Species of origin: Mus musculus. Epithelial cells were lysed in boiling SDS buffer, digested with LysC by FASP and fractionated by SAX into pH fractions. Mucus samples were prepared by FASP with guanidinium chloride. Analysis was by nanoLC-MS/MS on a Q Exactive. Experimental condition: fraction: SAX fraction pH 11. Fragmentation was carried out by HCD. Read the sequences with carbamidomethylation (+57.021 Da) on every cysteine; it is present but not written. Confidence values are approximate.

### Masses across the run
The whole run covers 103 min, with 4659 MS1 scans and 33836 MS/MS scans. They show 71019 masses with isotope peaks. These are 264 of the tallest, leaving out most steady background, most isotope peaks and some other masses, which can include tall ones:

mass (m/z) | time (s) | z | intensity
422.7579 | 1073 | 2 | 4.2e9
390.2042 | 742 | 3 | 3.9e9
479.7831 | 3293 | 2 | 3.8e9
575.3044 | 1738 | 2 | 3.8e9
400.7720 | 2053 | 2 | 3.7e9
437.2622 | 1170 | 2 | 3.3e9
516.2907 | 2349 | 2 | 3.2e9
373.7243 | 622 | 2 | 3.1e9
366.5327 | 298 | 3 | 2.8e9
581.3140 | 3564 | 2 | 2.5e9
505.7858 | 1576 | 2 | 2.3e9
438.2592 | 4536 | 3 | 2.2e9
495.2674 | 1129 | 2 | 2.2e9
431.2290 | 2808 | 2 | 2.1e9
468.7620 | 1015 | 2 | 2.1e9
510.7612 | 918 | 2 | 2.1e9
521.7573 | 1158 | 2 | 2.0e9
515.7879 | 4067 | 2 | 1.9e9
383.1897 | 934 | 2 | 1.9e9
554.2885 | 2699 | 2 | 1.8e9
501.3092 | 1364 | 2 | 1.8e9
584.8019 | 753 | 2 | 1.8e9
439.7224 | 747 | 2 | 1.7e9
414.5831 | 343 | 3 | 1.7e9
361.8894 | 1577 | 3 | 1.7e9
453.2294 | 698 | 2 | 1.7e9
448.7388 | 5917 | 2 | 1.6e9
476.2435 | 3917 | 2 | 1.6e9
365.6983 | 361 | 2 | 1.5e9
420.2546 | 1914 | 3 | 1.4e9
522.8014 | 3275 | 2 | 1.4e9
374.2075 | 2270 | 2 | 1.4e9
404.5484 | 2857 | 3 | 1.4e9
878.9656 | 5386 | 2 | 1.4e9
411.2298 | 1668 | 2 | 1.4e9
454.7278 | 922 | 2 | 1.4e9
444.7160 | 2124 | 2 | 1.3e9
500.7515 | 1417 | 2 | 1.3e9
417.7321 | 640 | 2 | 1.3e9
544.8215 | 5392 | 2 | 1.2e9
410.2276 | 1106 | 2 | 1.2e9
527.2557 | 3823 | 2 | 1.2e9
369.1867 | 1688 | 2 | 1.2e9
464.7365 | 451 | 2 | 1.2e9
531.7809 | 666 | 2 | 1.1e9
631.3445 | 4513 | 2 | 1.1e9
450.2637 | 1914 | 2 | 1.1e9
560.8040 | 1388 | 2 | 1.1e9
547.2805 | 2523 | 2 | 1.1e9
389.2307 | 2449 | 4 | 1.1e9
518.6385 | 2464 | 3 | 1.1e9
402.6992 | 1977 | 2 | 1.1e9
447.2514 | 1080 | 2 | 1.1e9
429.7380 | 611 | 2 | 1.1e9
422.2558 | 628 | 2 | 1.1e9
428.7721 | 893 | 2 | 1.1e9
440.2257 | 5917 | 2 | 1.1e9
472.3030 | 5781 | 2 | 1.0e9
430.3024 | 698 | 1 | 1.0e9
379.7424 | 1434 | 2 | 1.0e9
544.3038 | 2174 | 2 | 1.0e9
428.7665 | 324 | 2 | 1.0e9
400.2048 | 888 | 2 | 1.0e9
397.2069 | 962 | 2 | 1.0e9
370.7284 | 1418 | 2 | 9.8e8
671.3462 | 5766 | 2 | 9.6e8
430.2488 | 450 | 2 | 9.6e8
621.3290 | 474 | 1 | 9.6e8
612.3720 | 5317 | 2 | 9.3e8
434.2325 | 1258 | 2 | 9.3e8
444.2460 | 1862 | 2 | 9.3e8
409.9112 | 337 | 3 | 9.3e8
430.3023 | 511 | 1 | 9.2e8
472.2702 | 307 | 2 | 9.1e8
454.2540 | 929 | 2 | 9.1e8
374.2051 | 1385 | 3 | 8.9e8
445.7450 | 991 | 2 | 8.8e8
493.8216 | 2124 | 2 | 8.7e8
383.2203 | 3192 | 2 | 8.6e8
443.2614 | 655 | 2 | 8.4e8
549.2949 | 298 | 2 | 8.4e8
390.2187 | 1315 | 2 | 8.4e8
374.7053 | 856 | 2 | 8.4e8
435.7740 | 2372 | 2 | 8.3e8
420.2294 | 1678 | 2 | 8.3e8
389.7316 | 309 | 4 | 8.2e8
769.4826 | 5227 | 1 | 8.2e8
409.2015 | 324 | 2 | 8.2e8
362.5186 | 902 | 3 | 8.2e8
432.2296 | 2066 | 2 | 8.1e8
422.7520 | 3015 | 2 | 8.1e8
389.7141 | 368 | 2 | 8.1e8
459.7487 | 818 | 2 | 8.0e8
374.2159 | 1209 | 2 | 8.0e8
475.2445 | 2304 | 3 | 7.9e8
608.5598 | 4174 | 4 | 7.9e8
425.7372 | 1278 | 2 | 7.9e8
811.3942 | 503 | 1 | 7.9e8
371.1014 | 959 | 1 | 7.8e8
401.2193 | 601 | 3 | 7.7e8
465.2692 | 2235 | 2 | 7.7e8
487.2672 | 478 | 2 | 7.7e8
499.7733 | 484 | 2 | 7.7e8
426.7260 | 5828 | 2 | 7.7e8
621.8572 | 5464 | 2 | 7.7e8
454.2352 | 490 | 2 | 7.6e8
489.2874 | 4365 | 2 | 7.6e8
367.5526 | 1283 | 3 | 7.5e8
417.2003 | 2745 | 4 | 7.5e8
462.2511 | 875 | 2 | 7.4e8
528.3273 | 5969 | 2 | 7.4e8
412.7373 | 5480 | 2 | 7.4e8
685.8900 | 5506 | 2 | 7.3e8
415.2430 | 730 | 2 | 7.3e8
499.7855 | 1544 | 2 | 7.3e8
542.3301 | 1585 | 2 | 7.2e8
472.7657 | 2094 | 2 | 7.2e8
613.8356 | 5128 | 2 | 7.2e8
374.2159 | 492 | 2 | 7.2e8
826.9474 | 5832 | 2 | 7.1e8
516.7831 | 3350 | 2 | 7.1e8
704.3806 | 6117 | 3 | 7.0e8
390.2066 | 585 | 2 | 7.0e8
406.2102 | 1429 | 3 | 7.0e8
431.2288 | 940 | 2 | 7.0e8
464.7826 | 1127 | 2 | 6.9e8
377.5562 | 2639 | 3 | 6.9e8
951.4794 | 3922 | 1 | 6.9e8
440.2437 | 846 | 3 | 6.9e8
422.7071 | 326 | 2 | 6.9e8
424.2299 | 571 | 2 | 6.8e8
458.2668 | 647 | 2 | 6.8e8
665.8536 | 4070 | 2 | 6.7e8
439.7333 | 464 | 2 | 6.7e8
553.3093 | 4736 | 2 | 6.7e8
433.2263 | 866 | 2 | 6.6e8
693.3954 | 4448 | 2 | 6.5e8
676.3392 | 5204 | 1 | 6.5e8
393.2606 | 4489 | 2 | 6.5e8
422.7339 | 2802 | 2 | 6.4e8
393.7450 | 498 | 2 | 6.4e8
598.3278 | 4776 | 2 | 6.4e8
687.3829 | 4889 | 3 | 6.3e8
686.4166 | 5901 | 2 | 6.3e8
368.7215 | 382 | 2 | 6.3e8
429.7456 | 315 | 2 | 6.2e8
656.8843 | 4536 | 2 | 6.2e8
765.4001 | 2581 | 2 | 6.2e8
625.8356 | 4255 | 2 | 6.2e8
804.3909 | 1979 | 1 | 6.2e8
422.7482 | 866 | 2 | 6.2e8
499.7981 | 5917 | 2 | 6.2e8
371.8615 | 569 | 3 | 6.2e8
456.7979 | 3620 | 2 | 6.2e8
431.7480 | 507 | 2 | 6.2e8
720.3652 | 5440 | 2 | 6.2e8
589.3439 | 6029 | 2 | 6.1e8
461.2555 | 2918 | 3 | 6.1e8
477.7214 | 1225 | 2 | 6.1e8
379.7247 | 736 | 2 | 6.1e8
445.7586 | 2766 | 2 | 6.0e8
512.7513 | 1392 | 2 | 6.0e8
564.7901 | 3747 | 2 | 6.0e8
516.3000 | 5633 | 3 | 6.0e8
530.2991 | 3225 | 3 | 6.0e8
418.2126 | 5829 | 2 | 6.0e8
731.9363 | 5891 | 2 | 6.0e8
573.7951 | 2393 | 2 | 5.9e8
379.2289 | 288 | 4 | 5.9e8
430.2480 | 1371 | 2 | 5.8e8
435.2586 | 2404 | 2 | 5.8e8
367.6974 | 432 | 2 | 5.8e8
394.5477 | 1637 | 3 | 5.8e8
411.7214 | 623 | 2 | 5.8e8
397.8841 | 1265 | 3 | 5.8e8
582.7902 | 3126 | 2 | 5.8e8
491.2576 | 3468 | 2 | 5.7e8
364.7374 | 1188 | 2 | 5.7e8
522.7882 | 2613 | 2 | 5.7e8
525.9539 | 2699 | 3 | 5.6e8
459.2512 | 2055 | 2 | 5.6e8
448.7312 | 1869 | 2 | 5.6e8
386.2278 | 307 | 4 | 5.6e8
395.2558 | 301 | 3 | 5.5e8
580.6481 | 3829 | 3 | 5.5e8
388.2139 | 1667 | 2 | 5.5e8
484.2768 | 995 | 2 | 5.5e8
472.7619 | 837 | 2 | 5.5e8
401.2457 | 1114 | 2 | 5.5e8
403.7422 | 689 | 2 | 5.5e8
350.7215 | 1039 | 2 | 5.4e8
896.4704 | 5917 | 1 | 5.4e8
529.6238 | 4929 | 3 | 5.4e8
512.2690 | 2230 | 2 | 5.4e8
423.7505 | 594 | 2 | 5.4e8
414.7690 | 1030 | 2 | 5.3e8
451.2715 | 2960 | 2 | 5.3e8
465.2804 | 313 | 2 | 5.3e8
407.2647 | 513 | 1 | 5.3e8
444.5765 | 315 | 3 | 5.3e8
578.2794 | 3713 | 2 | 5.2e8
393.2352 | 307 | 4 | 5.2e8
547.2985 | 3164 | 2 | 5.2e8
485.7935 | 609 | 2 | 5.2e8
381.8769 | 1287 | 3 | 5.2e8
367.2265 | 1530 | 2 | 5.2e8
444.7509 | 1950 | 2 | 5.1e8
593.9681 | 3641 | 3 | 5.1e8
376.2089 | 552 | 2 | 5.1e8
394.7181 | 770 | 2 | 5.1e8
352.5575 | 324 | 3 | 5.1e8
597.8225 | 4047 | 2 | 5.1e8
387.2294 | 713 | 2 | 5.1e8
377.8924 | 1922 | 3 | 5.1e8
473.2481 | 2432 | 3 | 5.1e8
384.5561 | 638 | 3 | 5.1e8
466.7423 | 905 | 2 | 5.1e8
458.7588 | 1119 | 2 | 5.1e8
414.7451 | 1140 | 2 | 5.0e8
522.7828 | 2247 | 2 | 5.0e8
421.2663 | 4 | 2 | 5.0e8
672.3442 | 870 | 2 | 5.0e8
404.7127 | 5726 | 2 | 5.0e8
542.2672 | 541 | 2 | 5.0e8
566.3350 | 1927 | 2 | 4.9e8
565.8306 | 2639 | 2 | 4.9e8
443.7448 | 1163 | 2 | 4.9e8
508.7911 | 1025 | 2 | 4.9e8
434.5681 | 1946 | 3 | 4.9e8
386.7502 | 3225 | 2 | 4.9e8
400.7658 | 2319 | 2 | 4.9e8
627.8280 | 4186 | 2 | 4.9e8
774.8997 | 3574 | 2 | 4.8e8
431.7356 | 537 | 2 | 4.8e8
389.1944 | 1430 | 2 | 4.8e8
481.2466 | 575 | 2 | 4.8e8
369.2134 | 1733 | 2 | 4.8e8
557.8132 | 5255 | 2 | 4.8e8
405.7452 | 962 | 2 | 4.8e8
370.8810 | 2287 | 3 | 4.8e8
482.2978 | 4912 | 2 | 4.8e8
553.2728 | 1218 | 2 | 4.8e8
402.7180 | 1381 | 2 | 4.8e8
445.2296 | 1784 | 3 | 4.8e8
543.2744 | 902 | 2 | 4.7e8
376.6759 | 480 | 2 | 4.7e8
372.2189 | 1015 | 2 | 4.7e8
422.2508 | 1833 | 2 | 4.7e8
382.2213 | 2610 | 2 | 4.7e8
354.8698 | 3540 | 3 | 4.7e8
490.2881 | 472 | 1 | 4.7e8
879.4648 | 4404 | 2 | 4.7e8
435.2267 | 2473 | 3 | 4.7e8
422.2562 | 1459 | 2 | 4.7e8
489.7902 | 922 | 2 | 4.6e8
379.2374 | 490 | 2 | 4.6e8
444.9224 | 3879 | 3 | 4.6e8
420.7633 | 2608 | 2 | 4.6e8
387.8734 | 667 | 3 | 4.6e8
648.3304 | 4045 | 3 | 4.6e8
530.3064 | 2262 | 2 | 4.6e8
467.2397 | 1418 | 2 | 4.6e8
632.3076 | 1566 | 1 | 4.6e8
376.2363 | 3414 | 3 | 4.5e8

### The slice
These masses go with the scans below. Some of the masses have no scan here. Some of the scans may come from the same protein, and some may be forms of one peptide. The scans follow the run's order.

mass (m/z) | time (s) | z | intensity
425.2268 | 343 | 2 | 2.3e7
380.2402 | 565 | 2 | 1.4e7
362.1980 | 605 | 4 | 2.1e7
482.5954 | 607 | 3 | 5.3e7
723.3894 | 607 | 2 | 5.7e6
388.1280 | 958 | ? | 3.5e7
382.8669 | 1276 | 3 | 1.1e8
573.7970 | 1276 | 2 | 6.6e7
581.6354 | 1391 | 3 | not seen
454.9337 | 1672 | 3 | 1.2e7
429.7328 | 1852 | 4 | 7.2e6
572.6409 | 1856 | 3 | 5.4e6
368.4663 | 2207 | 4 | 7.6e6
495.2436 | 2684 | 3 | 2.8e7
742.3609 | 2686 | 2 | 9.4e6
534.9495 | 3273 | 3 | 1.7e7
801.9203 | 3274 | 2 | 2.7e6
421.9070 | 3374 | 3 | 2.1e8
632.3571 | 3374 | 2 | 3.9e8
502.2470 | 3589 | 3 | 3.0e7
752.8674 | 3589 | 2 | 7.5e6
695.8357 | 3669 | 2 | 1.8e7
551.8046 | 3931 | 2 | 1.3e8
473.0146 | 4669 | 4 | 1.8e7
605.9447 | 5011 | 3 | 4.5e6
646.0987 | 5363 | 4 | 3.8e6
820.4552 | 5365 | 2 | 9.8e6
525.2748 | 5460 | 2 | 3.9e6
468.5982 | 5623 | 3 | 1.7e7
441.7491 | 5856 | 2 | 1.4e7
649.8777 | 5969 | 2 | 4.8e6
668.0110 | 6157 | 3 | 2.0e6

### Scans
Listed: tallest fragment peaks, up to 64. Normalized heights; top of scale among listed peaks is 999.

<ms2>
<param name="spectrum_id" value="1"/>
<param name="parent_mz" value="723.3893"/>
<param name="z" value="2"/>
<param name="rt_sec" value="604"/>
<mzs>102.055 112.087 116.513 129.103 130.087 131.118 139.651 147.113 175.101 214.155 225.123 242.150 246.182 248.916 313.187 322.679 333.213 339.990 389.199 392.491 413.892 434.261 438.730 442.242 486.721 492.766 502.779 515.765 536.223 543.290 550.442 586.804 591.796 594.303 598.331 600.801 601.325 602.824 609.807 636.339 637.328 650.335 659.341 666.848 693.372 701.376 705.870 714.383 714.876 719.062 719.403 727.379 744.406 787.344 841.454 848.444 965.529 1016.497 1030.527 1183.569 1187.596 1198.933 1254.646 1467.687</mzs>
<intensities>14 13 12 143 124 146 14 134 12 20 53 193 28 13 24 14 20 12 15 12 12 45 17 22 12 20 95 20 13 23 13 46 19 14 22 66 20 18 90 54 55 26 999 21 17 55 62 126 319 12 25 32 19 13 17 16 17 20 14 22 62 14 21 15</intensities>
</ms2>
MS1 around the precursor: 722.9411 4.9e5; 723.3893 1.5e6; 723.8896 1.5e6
Assignments: 102.055 imm E, 112.087 imm R-NH3, 129.103 y1-H2O, 130.087 y1-NH3, 147.113 y1, 214.155 a2, 225.123 b2-NH3, 242.150 b2, 246.182 y2, 313.187 b3, 333.213 y3, 434.261 y4, 442.242 b7++, 502.779 y8++, 591.796 b10-H2O++, 594.303 y10-NH3++, 598.331 b5, 600.801 b10++, 602.824 y10++, 650.335 b11++, 666.848 y11++, 714.383 p-H2O++, 714.876 p-NH3++, 719.403 y6, 727.379 b6, 848.444 y7, 1183.569 b10-NH3, 1187.596 y10-NH3
Proposed peptide: LQAERERETSVK [99%]

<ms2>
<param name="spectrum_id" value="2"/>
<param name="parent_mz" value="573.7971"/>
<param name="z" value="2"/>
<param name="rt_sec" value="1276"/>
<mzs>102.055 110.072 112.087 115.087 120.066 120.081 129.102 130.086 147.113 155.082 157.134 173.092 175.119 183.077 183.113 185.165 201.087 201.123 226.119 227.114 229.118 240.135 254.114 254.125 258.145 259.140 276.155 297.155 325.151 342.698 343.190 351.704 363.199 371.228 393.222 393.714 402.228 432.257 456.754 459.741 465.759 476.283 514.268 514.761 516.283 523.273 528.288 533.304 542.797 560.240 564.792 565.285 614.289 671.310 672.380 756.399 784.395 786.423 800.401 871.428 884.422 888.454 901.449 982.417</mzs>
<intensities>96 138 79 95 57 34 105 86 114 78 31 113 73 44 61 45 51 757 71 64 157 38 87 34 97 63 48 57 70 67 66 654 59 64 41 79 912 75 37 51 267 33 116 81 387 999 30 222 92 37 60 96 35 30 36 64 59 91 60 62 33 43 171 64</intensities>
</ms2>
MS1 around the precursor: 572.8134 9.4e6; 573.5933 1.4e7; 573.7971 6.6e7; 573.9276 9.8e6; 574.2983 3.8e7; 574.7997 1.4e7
Assignments: 102.055 y1-H2O, 112.087 imm R-NH3, 120.066 y1, 201.123 a2, 229.118 b2, 240.135 int GLS-H2O, 258.145 int GLS, 259.140 y2-NH3, 363.199 y3, 393.222 y7-H2O++, 393.714 y7-NH3++, 402.228 y7++, 459.741 y8++, 476.283 y4, 514.268 b9++, 516.283 y9++, 533.304 y5, 564.792 p-H2O++, 565.285 p-NH3++, 614.289 b5, 671.310 b6, 672.380 y6-NH3, 756.399 a7, 784.395 b7, 786.423 y7-NH3, 871.428 b8, 901.449 y8-NH3
Proposed peptide: DLDNRGLSRT [99%]

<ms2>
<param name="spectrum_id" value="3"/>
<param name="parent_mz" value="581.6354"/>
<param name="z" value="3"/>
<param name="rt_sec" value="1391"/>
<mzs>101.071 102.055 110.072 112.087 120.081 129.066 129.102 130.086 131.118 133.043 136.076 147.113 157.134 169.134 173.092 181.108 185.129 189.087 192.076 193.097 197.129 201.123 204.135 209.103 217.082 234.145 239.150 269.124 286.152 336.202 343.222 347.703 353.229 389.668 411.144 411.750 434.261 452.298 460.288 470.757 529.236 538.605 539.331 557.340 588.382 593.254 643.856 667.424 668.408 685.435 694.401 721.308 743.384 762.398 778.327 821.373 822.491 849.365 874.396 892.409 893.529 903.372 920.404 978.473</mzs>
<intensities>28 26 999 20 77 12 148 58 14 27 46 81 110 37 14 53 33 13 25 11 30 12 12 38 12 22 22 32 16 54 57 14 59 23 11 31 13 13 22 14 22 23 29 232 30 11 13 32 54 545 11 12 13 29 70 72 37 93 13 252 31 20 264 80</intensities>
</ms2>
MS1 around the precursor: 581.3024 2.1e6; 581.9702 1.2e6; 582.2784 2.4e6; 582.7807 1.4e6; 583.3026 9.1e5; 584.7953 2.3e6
Assignments: 101.071 imm Q, 102.055 a1, 110.072 imm H, 112.087 imm R-NH3, 120.081 imm F, 129.066 int GA, 129.102 y1-H2O, 130.086 y1-NH3, 133.043 imm C(cam), 147.113 y1, 169.134 int PV-CO, 181.108 int AH-CO, 197.129 int PV, 209.103 int AH, 234.145 y2, 269.124 b2-NH3, 286.152 b2, 343.222 y6++, 353.229 int PVR, 389.668 b6++, 411.750 y7++, 452.298 int PVRV, 529.236 b9++, 539.331 int PVRVS, 588.382 y5, 593.254 b4, 667.424 y6-H2O, 668.408 y6-NH3, 685.435 y6, 721.308 b5, 778.327 b6, 821.373 a7, 822.491 y7, 849.365 b7, 892.409 a8, 893.529 y8, 903.372 b8-NH3, 920.404 b8
Proposed peptide: ERCFQGAAHPVRVSK at M+1 [99%]

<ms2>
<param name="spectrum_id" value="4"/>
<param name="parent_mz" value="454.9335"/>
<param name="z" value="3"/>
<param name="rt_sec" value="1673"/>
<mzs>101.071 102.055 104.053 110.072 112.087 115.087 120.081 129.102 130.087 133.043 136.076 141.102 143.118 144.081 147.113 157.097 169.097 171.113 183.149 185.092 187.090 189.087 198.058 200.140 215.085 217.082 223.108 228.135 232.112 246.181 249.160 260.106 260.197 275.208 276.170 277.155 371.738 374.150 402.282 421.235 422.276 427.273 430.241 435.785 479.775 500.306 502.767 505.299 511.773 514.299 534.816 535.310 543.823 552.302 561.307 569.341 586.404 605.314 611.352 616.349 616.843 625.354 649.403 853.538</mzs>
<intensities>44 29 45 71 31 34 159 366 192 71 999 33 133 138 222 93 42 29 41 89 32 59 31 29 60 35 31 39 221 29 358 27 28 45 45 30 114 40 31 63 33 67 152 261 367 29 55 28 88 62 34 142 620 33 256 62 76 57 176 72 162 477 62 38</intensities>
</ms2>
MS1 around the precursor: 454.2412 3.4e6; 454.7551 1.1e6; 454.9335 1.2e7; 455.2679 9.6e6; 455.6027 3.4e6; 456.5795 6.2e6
Assignments: 101.071 imm Q, 102.055 imm E, 112.087 imm R-NH3, 129.102 y1-H2O, 130.087 y1-NH3, 136.076 imm Y, 147.113 y1, 189.087 int SE-CO, 217.082 int SE, 246.181 y2, 249.160 a2, 277.155 b2, 402.282 y3, 427.273 y7-NH3++, 435.785 y7++, 500.306 y8++, 534.816 y9-H2O++, 535.310 y9-NH3++, 543.823 y9++, 586.404 y5, 616.349 y10-H2O++, 616.843 y10-NH3++, 625.354 y10++, 853.538 y7-NH3
Proposed peptide: LYSEQRAIRVK [99%]

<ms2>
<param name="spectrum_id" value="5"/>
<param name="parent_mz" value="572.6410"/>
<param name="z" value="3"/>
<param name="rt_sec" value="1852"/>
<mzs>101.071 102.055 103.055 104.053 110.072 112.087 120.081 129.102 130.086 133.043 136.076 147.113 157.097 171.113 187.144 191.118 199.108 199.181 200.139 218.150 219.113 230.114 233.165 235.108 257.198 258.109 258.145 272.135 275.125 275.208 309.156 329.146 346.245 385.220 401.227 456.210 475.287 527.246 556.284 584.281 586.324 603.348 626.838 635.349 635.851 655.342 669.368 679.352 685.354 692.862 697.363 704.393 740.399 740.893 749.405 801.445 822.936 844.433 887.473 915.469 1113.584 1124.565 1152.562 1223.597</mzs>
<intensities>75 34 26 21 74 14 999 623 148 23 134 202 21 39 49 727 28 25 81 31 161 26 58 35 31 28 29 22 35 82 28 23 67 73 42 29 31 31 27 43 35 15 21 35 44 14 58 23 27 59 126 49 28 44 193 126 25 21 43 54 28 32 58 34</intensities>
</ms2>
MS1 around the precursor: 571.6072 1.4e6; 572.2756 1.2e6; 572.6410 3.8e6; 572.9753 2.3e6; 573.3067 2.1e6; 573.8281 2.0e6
Assignments: 101.071 imm Q, 102.055 imm E, 112.087 imm R-NH3, 120.081 imm F, 129.102 y1-H2O, 130.086 y1-NH3, 147.113 y1, 171.113 int PT-CO, 191.118 a2, 199.108 int PT, 200.139 int AK, 219.113 b2, 230.114 int TQ, 257.198 y2-H2O, 258.109 int QE, 272.135 int DR, 275.208 y2, 329.146 int QEA, 346.245 y3, 385.220 int LDR, 401.227 y7++, 456.210 int PTQE, 475.287 y4, 527.246 int PTQEA, 586.324 y5-NH3, 603.348 y5, 626.838 y11-NH3++, 635.349 y11++, 635.851 y11++ isotope, 655.342 int PTQEAK, 692.862 y12++, 704.393 y6, 740.399 y13-H2O++, 740.893 y13-NH3++, 749.405 y13++, 801.445 y7, 822.936 y14++, 887.473 a8, 915.469 b8
Proposed peptide: AFLDRPSQPTQEAKK [99%]

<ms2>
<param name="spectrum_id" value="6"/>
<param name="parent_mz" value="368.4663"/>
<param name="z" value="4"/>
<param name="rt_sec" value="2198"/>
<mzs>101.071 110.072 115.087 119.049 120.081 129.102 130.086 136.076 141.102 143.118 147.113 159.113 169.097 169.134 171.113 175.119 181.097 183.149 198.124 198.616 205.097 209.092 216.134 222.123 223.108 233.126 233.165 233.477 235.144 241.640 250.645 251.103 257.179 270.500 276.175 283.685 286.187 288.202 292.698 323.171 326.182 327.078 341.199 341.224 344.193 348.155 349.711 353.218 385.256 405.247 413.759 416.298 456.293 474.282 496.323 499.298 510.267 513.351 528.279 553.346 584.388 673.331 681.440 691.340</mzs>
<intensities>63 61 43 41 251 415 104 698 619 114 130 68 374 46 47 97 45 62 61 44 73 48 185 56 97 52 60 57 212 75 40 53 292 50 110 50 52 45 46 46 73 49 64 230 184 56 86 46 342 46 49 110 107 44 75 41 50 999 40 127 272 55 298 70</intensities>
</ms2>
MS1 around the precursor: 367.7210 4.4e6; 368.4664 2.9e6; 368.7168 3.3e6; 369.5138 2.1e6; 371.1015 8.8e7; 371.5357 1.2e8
Assignments: 101.071 imm Q, 129.102 y1-H2O, 130.086 y1-NH3, 136.076 imm Y, 141.102 int PA-CO, 147.113 y1, 169.097 int PA, 198.124 b2-H2O, 216.134 b2, 223.108 int SY-CO, 251.103 int SY, 257.179 y4++, 286.187 y2-NH3, 292.698 y5++, 326.182 b3-H2O, 341.224 y6++, 344.193 b3, 348.155 int PSY, 416.298 y3, 496.323 y4-NH3, 510.267 b5-H2O, 513.351 y4, 528.279 b5, 584.388 y5, 673.331 b6-H2O, 681.440 y6, 691.340 b6
Proposed peptide: SKQPSYVPAPLRK [99%]

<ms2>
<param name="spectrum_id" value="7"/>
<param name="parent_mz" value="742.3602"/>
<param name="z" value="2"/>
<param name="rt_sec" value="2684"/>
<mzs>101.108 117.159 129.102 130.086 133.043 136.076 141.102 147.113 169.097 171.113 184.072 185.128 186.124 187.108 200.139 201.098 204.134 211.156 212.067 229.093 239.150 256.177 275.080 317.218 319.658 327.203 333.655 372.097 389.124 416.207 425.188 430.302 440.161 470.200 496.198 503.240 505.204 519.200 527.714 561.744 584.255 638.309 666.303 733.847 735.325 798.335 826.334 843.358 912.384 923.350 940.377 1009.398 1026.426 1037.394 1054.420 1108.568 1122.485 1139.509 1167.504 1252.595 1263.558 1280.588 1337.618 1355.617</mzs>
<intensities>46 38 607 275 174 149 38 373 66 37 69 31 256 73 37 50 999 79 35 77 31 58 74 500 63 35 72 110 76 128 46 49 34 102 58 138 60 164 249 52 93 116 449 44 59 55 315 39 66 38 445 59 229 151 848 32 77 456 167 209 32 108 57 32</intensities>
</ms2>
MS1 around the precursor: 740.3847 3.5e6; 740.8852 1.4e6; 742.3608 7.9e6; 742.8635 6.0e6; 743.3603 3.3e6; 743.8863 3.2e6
Assignments: 101.108 imm K, 129.102 y1-H2O, 130.086 y1-NH3, 133.043 imm C(cam), 136.076 imm Y, 147.113 y1, 171.113 int LG, 186.124 y2-H2O, 187.108 y2-NH3, 201.098 int NN-CO, 204.134 y2, 229.093 int NN, 239.150 b2-NH3, 256.177 b2, 275.080 int CN, 317.218 y3, 389.124 int CNN, 416.207 b3, 430.302 y4, 503.240 b4, 519.200 b8-NH3++, 527.714 b8++, 584.255 b9++, 638.309 a5, 666.303 b5, 733.847 p-NH3++, 798.335 a6, 826.334 b6, 912.384 a7, 923.350 b7-NH3, 940.377 b7, 1026.426 a8, 1037.394 b8-NH3, 1054.420 b8, 1139.509 a9, 1167.504 b9, 1252.595 a10, 1263.558 b10-NH3, 1280.588 b10, 1337.618 b11
Proposed peptide: RVCSYCNNILGK [99%]

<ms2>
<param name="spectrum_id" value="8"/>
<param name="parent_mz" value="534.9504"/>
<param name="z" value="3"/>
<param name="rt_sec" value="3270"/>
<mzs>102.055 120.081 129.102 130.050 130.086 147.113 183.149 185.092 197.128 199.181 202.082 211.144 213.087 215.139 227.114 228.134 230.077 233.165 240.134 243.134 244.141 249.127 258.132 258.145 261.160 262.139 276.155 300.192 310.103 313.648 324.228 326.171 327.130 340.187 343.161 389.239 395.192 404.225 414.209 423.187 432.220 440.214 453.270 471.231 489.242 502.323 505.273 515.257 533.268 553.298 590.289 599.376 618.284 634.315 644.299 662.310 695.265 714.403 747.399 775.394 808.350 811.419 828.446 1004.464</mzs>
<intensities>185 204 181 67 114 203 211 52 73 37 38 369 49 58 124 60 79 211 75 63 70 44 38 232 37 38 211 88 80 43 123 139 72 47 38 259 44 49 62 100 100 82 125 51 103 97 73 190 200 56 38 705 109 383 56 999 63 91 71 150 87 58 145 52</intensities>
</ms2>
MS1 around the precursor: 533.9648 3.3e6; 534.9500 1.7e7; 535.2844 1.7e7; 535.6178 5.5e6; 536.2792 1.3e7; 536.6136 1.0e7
Assignments: 102.055 imm E, 129.102 y1-H2O, 130.086 y1-NH3, 147.113 y1, 183.149 int PL-CO, 185.092 int DP-CO, 202.082 int ND-CO, 211.144 int PL, 213.087 int DP, 215.139 int EL-CO, 227.114 b2-NH3, 228.134 int LN, 230.077 int ND, 243.134 int EL, 244.141 b2, 258.132 b5-H2O++, 258.145 y2-H2O, 276.155 y2, 300.192 y5++, 324.228 int PLI, 326.171 int DPL, 327.130 int NDP, 343.161 int LND, 389.239 y3, 404.225 a4, 414.209 b4-H2O, 432.220 b4, 440.214 int LNDP, 453.270 int PLIE, 502.323 y4, 505.273 a5, 515.257 b5-H2O, 533.268 b5, 599.376 y5, 634.315 a6, 644.299 b6-H2O, 662.310 b6, 714.403 y6, 747.399 a7, 775.394 b7, 811.419 y7-NH3, 828.446 y7, 1004.464 b9
Proposed peptide: SRSTTELNDPLIEK [99%]

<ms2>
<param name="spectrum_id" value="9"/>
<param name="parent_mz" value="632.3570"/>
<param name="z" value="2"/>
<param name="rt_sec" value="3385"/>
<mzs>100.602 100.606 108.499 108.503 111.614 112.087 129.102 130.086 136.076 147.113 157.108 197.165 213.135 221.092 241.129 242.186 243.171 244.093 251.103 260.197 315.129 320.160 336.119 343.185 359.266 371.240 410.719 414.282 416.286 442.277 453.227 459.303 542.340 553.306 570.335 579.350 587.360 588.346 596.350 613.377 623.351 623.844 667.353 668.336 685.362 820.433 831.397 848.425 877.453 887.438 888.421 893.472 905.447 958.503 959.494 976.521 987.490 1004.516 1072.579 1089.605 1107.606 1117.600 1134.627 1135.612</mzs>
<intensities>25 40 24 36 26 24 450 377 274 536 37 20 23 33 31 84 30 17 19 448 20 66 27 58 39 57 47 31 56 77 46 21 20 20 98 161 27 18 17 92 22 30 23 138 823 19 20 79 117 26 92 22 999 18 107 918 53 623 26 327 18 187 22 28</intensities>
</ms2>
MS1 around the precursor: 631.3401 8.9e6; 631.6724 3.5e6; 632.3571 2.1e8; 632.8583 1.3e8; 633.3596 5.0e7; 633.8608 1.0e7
Assignments: 112.087 imm R-NH3, 129.102 y1-H2O, 130.086 y1-NH3, 136.076 imm Y, 147.113 y1, 221.092 int YG, 241.129 b2-NH3, 242.186 y2-H2O, 243.171 y2-NH3, 244.093 int QD, 260.197 y2, 315.129 int AQD, 320.160 int YGV, 336.119 int DYG, 343.185 b6++, 359.266 y3, 371.240 b3, 414.282 a4, 416.286 y4, 442.277 b4, 453.227 b8++, 542.340 a5, 553.306 b5-NH3, 570.335 b5, 579.350 y5, 623.351 p-H2O++, 623.844 p-NH3++, 667.353 b6-H2O, 668.336 b6-NH3, 685.362 b6, 820.433 a7, 831.397 b7-NH3, 848.425 b7, 877.453 a8, 887.438 b8-H2O, 888.421 b8-NH3, 893.472 y8, 905.447 b8, 976.521 a9, 987.490 b9-NH3, 1004.516 b9, 1089.605 a10, 1107.606 y10, 1117.600 b10
Proposed peptide: RTIAQDYGVLK [99%]

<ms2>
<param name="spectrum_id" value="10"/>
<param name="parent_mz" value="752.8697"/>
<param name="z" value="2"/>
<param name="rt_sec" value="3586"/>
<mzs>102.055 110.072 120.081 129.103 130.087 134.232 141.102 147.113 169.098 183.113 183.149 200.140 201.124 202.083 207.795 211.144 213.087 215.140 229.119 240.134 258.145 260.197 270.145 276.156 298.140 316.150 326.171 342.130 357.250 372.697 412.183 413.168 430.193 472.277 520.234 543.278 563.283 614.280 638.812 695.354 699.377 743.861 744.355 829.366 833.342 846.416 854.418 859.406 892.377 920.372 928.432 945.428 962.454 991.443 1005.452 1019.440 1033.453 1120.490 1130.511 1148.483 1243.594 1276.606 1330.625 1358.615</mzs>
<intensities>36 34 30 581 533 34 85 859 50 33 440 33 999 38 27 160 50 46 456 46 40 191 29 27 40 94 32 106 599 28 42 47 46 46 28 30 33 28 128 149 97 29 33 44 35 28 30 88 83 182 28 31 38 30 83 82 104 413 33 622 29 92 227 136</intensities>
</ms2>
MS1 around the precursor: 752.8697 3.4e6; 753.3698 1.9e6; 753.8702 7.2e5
Assignments: 102.055 imm E, 129.103 y1-H2O, 130.087 y1-NH3, 147.113 y1, 183.149 int PL-CO, 201.124 a2, 202.083 int SN, 211.144 int PL, 229.119 b2, 260.197 y2, 298.140 b3-H2O, 316.150 b3, 357.250 y3, 412.183 b4-H2O, 413.168 b4-NH3, 430.193 b4, 543.278 b5, 638.812 y10++, 695.354 y11++, 699.377 b6, 743.861 p-H2O++, 744.355 p-NH3++, 859.406 b7, 945.428 y7-NH3, 962.454 y7, 991.443 a8, 1019.440 b8, 1120.490 a9, 1148.483 b9, 1276.606 y10, 1330.625 a11, 1358.615 b11
Proposed peptide: DLSNIRCCEPLK [99%]

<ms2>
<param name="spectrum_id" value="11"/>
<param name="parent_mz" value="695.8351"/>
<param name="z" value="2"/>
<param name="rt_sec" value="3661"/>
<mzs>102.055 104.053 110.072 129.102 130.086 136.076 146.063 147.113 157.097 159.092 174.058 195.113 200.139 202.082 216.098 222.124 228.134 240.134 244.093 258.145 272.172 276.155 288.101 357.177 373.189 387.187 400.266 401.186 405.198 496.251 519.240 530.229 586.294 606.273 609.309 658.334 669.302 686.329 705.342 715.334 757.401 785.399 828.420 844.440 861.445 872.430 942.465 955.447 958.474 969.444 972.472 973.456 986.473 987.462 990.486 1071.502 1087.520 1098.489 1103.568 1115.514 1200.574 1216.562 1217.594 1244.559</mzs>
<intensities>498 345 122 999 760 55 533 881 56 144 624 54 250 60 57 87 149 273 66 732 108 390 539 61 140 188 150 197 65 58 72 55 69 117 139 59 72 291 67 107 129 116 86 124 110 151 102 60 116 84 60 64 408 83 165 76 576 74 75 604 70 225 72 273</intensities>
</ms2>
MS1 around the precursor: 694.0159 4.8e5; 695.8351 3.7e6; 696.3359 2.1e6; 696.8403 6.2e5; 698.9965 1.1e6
Assignments: 102.055 imm E, 104.053 imm M, 129.102 y1-H2O, 130.086 y1-NH3, 146.063 a1, 147.113 y1, 174.058 b1, 200.139 int NL-CO, 202.082 int SN, 216.098 int NE-CO, 228.134 int NL, 244.093 int NE, 258.145 y2-H2O, 276.155 y2, 288.101 b2, 357.177 int NLE, 373.189 a3, 387.187 y3-H2O, 401.186 b3, 405.198 y3, 519.240 y4, 530.229 b4, 606.273 y5, 609.309 y10++, 658.334 a5, 669.302 b5-NH3, 686.329 b5, 705.342 y6, 757.401 a6, 785.399 b6, 844.440 a7, 861.445 y7, 872.430 b7, 958.474 a8, 969.444 b8-NH3, 972.472 y8-H2O, 973.456 y8-NH3, 986.473 b8, 990.486 y8, 1087.520 a9, 1098.489 b9-NH3, 1103.568 y9, 1115.514 b9, 1216.562 a10, 1244.559 b10
Proposed peptide: [+42.0106]-MNLERVSNEEK [99%]

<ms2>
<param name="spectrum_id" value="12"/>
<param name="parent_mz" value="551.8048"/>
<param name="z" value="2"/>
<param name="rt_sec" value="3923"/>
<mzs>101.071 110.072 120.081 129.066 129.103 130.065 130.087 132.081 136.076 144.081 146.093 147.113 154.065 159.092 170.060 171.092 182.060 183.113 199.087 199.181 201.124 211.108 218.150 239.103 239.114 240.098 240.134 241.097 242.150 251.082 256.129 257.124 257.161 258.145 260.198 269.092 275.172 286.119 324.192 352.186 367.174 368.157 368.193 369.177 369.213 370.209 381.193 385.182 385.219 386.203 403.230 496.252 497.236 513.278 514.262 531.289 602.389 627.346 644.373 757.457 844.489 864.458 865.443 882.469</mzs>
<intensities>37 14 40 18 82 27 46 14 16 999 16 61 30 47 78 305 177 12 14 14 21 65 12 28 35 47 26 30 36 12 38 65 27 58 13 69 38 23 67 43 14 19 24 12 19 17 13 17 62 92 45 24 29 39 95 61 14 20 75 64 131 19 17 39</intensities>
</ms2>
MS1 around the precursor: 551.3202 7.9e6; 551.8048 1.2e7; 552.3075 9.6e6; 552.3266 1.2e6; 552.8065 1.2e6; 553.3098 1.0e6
Assignments: no ion series assigned
Proposed peptide: no peptide assigned

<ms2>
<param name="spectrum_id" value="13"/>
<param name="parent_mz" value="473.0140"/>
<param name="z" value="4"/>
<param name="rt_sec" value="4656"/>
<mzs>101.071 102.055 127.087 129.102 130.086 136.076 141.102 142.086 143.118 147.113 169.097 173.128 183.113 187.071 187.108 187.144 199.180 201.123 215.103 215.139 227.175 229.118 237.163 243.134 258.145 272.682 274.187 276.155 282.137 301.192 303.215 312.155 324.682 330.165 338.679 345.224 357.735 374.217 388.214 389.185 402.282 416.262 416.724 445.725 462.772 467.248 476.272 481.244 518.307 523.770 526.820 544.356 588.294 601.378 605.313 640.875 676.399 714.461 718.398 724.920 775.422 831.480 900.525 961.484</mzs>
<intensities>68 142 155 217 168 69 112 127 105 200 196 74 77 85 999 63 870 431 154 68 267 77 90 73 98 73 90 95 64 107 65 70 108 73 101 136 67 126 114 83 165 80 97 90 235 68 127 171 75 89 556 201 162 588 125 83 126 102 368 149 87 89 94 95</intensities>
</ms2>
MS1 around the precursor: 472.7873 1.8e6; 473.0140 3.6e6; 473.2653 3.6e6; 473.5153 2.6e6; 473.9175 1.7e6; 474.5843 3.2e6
Assignments: 102.055 imm E, 129.102 y1-H2O, 130.086 y1-NH3, 147.113 y1, 187.108 a2, 215.103 b2, 237.163 y4++, 272.682 y5++, 301.192 y6++, 303.215 y2, 357.735 y7++, 389.185 b7++, 402.282 y3, 445.725 b8++, 523.770 b10++, 544.356 y5, 588.294 b11++, 601.378 y6, 714.461 y7, 718.398 int PHRDLV, 900.525 y9
Proposed peptide: DVGPHRDLVGELGAAVRK [99%]

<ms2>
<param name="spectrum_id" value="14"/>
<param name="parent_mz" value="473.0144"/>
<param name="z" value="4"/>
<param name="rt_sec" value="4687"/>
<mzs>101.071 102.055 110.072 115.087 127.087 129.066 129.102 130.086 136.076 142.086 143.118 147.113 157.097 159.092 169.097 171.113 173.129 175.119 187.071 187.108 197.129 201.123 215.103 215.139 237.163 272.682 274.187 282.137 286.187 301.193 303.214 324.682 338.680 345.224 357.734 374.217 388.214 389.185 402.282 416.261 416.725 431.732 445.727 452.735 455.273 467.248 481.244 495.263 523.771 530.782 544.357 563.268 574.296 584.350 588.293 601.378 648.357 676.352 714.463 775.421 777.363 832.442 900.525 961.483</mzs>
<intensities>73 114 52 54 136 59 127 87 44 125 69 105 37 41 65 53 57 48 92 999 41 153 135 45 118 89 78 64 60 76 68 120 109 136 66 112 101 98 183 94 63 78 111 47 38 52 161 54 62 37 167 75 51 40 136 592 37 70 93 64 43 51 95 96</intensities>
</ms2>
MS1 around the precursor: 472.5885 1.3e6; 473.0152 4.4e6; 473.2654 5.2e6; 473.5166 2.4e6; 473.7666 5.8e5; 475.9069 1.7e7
The same precursor as scan 13. The peaks in common include scan 13's y4++, y5, y5++, y6, y6++, y7, y7++ and y9.
Assignments: 101.071 int GA-CO, 102.055 imm E, 110.072 imm H, 129.066 int GA, 129.102 y1-H2O, 130.086 y1-NH3, 143.118 int LG-CO, 147.113 y1, 157.097 int VG, 171.113 int LG, 187.071 int GE, 187.108 a2, 215.103 b2, 237.163 y4++, 272.682 y5++, 286.187 y2-NH3, 301.193 y6++, 303.214 y2, 357.734 y7++, 389.185 b7++, 402.282 y3, 445.727 b8++, 495.263 b9++, 523.771 b10++, 544.357 y5, 584.350 y6-NH3, 588.293 b11++, 601.378 y6, 714.463 y7, 777.363 b7, 900.525 y9
Proposed peptide: DVGPHRDLVGELGAAVRK [99%]

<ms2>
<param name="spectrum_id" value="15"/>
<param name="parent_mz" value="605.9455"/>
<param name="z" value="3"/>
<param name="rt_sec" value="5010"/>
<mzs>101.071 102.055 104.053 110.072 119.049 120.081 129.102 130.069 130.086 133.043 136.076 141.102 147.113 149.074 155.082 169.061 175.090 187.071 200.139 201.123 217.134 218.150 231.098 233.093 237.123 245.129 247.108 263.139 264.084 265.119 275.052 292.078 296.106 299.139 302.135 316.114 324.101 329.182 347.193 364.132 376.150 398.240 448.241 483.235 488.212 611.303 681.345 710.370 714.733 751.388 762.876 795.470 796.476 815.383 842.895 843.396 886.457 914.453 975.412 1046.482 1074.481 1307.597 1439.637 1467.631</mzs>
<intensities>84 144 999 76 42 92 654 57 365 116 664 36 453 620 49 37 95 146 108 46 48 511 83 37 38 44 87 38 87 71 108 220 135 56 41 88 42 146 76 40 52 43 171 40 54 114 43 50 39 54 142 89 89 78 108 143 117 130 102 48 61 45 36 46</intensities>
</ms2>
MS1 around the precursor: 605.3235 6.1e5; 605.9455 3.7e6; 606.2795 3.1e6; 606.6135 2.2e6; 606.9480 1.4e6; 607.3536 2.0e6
Assignments: 101.071 imm Q, 102.055 imm E, 104.053 imm M, 120.081 imm F, 129.102 y1-H2O, 130.086 y1-NH3, 133.043 imm C(cam), 136.076 imm Y, 147.113 y1, 200.139 y2-H2O, 201.123 y2-NH3, 218.150 y2, 231.098 int TE, 237.123 int YT-CO, 247.108 int YT-H2O, 263.139 int VY, 264.084 a2, 265.119 int YT, 292.078 b2, 296.106 int CY-CO, 302.135 int TEA, 324.101 int CY, 329.182 y3-H2O, 347.193 y3, 448.241 y4, 483.235 int YYR, 611.303 y5, 681.345 y11++, 710.370 y6, 762.876 y12++, 842.895 y13++, 843.396 y13++ isotope
Proposed peptide: MCYYRFGQVYTEAK [99%]

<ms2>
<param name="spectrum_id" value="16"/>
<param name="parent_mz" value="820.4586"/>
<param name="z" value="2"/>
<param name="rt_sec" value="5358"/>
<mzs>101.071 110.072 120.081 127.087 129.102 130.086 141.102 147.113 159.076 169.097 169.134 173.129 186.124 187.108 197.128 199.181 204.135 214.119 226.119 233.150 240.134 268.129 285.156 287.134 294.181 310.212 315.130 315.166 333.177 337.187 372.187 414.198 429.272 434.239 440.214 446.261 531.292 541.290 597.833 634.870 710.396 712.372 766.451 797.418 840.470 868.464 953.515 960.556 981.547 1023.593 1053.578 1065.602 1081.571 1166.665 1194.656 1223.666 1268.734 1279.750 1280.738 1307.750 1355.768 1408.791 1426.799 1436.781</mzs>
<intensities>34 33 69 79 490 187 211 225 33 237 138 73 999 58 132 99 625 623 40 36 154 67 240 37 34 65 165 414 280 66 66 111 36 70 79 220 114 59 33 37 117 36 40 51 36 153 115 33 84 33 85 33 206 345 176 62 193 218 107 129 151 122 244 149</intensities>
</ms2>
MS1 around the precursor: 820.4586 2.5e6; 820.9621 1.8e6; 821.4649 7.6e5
Assignments: 101.071 imm Q, 129.102 y1-H2O, 130.086 y1-NH3, 147.113 y1, 159.076 int AS, 186.124 a2, 187.108 y2-NH3, 204.135 y2, 214.119 b2, 268.129 b3-NH3, 285.156 b3, 315.166 y3-H2O, 333.177 y3, 372.187 b4, 446.261 y4, 541.290 b10++, 597.833 b11++, 634.870 y11++, 710.396 int PSRIQQ, 712.372 b7, 953.515 b9, 1053.578 a10, 1081.571 b10, 1166.665 a11, 1194.656 b11, 1268.734 y11, 1279.750 a12, 1307.750 b12, 1355.768 y12, 1408.791 y13-H2O, 1426.799 y13, 1436.781 b13
Proposed peptide: NVASPSRIQQIIEGK [99%]

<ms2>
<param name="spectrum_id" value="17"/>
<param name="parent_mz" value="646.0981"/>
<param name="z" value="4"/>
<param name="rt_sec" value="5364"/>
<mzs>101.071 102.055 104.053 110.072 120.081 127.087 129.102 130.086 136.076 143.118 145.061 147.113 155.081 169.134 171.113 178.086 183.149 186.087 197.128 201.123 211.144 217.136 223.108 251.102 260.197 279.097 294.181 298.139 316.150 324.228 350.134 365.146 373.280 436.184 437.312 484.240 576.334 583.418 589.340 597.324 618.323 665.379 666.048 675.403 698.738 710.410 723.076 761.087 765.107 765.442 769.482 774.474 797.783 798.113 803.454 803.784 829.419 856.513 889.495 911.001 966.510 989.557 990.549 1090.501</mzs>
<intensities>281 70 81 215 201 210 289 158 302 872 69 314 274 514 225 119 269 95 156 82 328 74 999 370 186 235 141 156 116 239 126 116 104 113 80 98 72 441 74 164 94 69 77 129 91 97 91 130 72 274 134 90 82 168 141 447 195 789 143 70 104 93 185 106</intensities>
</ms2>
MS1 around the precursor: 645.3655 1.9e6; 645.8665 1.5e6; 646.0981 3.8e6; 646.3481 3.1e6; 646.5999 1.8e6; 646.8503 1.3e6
Assignments: 101.071 imm Q, 102.055 imm E, 129.102 y1-H2O, 130.086 y1-NH3, 136.076 imm Y, 147.113 y1, 223.108 a2, 251.102 b2, 260.197 y2, 324.228 int PLL, 365.146 b3, 373.280 y3, 436.184 b4, 437.312 int PLLL, 583.418 y5, 769.482 y7, 856.513 y8, 1090.501 b9
Proposed peptide: SYNAQNQQRPLTQPVSGEPLLLK [90%]

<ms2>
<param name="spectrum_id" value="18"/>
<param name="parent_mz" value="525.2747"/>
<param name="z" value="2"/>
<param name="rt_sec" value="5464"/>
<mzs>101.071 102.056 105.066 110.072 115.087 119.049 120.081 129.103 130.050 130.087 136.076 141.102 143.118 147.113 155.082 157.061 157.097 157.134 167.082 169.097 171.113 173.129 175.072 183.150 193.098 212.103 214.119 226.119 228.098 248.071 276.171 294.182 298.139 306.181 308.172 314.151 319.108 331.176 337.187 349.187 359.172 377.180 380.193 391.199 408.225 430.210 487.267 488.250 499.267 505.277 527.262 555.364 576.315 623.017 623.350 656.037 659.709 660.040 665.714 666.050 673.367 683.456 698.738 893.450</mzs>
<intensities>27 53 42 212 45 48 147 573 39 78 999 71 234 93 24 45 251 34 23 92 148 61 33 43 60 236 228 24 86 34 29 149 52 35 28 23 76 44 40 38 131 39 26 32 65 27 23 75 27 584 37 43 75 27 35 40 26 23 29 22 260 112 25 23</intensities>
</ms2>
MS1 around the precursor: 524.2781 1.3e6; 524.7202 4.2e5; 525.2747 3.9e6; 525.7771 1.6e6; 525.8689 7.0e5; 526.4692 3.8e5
Assignments: 120.081 imm F, 129.103 a1, 130.087 y1-NH3, 136.076 imm Y, 141.102 int PA-CO, 147.113 y1, 157.097 b1, 169.097 int PA, 212.103 int PN, 214.119 b2, 276.171 y2-H2O, 294.182 y2, 337.187 y6++, 349.187 a3, 359.172 b3-H2O, 377.180 b3, 380.193 int PAPN, 391.199 y3-NH3, 408.225 y3, 430.210 int APNF, 487.267 y4-H2O, 488.250 y4-NH3, 505.277 y4, 527.262 b5-H2O, 576.315 y5, 673.367 y6, 893.450 y8
Proposed peptide: [+43.0058]-IGYPAPNFK [90%]

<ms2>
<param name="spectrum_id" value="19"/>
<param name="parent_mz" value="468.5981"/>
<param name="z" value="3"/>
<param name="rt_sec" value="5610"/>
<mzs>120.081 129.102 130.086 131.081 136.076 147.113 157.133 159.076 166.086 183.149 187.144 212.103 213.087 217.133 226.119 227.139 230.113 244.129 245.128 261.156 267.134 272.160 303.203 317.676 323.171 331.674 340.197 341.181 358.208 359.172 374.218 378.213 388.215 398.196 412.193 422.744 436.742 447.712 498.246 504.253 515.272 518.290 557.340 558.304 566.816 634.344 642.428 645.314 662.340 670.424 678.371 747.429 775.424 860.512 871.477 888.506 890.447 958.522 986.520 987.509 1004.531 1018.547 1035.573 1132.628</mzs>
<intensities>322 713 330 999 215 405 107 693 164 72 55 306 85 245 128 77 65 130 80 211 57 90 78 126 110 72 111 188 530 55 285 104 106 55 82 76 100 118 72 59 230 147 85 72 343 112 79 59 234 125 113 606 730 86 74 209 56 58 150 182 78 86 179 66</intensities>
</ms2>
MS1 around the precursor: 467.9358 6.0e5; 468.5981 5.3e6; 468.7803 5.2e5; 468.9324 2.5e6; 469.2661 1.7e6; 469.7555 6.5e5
Assignments: 120.081 imm F, 129.102 y1-H2O, 130.086 y1-NH3, 131.081 y2++, 147.113 y1, 159.076 b2, 212.103 int PN, 217.133 int PF-CO, 244.129 y2-NH3, 245.128 int PF, 261.156 y2, 272.160 b3, 340.197 y3-H2O, 341.181 y3-NH3, 358.208 y3, 359.172 int PFN, 378.213 y9+++, 515.272 int PFNR, 518.290 y8++, 558.304 y9-NH3++, 566.816 y9++, 662.340 int PFNRF, 775.424 int PFNRFL, 871.477 y7-NH3, 888.506 y7, 1018.547 y8-NH3, 1035.573 y8, 1132.628 y9
Proposed peptide: SALPFNRFLPNK [99%]

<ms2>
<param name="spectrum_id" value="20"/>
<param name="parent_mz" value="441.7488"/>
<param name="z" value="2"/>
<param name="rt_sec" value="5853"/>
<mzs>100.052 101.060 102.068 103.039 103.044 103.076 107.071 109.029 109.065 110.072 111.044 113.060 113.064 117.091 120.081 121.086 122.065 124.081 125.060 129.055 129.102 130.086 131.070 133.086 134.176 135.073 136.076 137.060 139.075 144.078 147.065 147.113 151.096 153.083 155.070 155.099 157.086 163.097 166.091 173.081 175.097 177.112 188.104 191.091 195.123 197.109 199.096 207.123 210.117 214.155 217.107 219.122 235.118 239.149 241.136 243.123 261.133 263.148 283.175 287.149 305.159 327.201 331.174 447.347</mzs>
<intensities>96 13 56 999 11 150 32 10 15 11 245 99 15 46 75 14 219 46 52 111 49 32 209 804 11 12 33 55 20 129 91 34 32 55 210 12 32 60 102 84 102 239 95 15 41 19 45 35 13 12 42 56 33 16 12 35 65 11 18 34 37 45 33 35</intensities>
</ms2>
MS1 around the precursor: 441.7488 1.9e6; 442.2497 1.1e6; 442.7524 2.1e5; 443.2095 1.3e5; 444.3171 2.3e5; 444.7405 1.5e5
Assignments: no ion series assigned
Proposed peptide: unassigned

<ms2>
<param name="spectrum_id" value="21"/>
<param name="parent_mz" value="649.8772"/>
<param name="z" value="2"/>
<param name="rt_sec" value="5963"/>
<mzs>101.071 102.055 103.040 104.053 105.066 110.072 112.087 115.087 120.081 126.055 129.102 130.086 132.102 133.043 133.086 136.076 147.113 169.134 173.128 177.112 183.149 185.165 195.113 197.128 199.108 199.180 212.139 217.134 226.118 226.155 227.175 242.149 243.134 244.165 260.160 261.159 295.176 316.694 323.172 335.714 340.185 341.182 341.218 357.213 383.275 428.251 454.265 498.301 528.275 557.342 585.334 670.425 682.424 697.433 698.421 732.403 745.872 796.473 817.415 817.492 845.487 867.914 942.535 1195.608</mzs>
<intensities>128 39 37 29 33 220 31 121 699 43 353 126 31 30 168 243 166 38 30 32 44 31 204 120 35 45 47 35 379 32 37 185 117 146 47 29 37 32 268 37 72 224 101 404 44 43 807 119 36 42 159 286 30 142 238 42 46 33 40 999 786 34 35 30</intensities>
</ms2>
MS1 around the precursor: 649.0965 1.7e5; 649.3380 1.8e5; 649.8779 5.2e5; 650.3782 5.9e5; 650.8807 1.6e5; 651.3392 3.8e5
Assignments: 101.071 imm Q, 112.087 imm R-NH3, 120.081 imm F, 132.102 y1, 199.180 a2, 227.175 b2, 242.149 y2-H2O, 243.134 y2-NH3, 260.160 y2, 323.172 int PPQ, 340.185 y3-NH3, 357.213 y3, 383.275 b3, 454.265 y4, 498.301 b4, 528.275 y9-NH3++, 557.342 a5, 585.334 b5, 670.425 a6, 698.421 b6, 817.492 a7, 845.487 b7, 942.535 b8
Proposed peptide: ILRDSIFPPQI [99%]

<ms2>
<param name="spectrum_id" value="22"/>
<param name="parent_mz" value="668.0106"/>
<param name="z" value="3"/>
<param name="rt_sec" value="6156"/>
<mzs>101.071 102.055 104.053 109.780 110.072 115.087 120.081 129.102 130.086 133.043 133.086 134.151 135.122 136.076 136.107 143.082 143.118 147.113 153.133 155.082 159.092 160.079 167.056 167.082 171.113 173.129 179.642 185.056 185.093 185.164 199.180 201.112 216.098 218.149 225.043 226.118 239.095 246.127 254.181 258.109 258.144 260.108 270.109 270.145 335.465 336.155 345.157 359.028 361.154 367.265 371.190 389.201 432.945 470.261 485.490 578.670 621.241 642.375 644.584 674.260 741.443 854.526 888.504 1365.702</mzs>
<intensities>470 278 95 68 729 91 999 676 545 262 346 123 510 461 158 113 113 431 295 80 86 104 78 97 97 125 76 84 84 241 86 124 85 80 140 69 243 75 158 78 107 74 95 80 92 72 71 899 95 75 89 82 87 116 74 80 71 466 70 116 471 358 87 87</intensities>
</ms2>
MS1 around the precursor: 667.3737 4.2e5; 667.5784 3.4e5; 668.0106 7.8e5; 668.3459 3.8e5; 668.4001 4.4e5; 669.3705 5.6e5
Assignments: no ion series assigned
Proposed peptide: unknown

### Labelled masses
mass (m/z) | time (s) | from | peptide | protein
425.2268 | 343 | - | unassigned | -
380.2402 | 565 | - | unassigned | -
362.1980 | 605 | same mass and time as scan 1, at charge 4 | LQAERERETSVK | Lmo7
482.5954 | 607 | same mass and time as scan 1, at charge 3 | LQAERERETSVK | Lmo7
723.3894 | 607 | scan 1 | LQAERERETSVK | Lmo7
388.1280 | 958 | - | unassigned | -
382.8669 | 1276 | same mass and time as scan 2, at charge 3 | DLDNRGLSRT | Stt3a
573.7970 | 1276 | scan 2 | DLDNRGLSRT | Stt3a
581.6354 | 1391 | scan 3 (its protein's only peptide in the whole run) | ERCFQGAAHPVRVSK at M+1 | Oas1a (rests on one peptide)
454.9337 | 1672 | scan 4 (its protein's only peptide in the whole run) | LYSEQRAIRVK | Stx18 (rests on one peptide)
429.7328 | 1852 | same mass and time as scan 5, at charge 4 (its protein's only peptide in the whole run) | AFLDRPSQPTQEAKK | Txnip (rests on one peptide)
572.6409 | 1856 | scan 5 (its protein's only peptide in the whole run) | AFLDRPSQPTQEAKK | Txnip (rests on one peptide)
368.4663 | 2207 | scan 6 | SKQPSYVPAPLRK | Lmo7
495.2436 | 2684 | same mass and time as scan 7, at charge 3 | RVCSYCNNILGK | Lmo7
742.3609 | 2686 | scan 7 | RVCSYCNNILGK | Lmo7
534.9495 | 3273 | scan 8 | SRSTTELNDPLIEK | Lmo7
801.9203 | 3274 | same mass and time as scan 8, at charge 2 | SRSTTELNDPLIEK | Lmo7
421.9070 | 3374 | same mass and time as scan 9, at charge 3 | RTIAQDYGVLK | Prdx1
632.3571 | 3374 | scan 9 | RTIAQDYGVLK | Prdx1
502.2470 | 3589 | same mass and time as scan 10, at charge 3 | DLSNIRCCEPLK | Irgm1
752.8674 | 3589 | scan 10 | DLSNIRCCEPLK | Irgm1
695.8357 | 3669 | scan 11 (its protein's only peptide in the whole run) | [+42.0106]-MNLERVSNEEK | Psenen (rests on one peptide)
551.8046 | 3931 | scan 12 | unassigned | -
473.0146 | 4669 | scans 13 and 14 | DVGPHRDLVGELGAAVRK | Fuca1
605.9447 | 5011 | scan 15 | MCYYRFGQVYTEAK | Stt3a
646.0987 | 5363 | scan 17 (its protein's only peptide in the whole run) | SYNAQNQQRPLTQPVSGEPLLLK | Gpa33 (rests on one peptide)
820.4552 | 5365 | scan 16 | NVASPSRIQQIIEGK | Opa1
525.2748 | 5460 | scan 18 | [+43.0058]-IGYPAPNFK | Prdx1
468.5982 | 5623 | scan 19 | SALPFNRFLPNK | Lmo7
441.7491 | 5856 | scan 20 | unassigned | -
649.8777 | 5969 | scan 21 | ILRDSIFPPQI | Irgm1
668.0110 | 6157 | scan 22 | unassigned | -

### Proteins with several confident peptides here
- Scans 1, 6, 7, 8 and 19: 5 peptides of LIM domain only 7 (Lmo7, A0AAQ4VMW3). These scans cover residues 254-278, 1416-1427, 1458-1471 and 1642-1653 of its 1713 residues.
- Scans 2 and 15: 2 peptides of Dolichyl-diphosphooligosaccharide--protein glycosyltransferase subunit STT3A (Stt3a, P46978). These scans cover residues 642-655 and 696-705 of its 705 residues.
- Scans 9 and 18: 2 peptides of Peroxiredoxin-1 (Prdx1, P35700). These scans cover residues 8-16 and 110-120 of its 199 residues.
- Scans 10 and 21: 2 peptides of Immunity-related GTPase family M protein 1 (Irgm1, Q60766). These scans cover residues 251-262 and 399-409 of its 409 residues.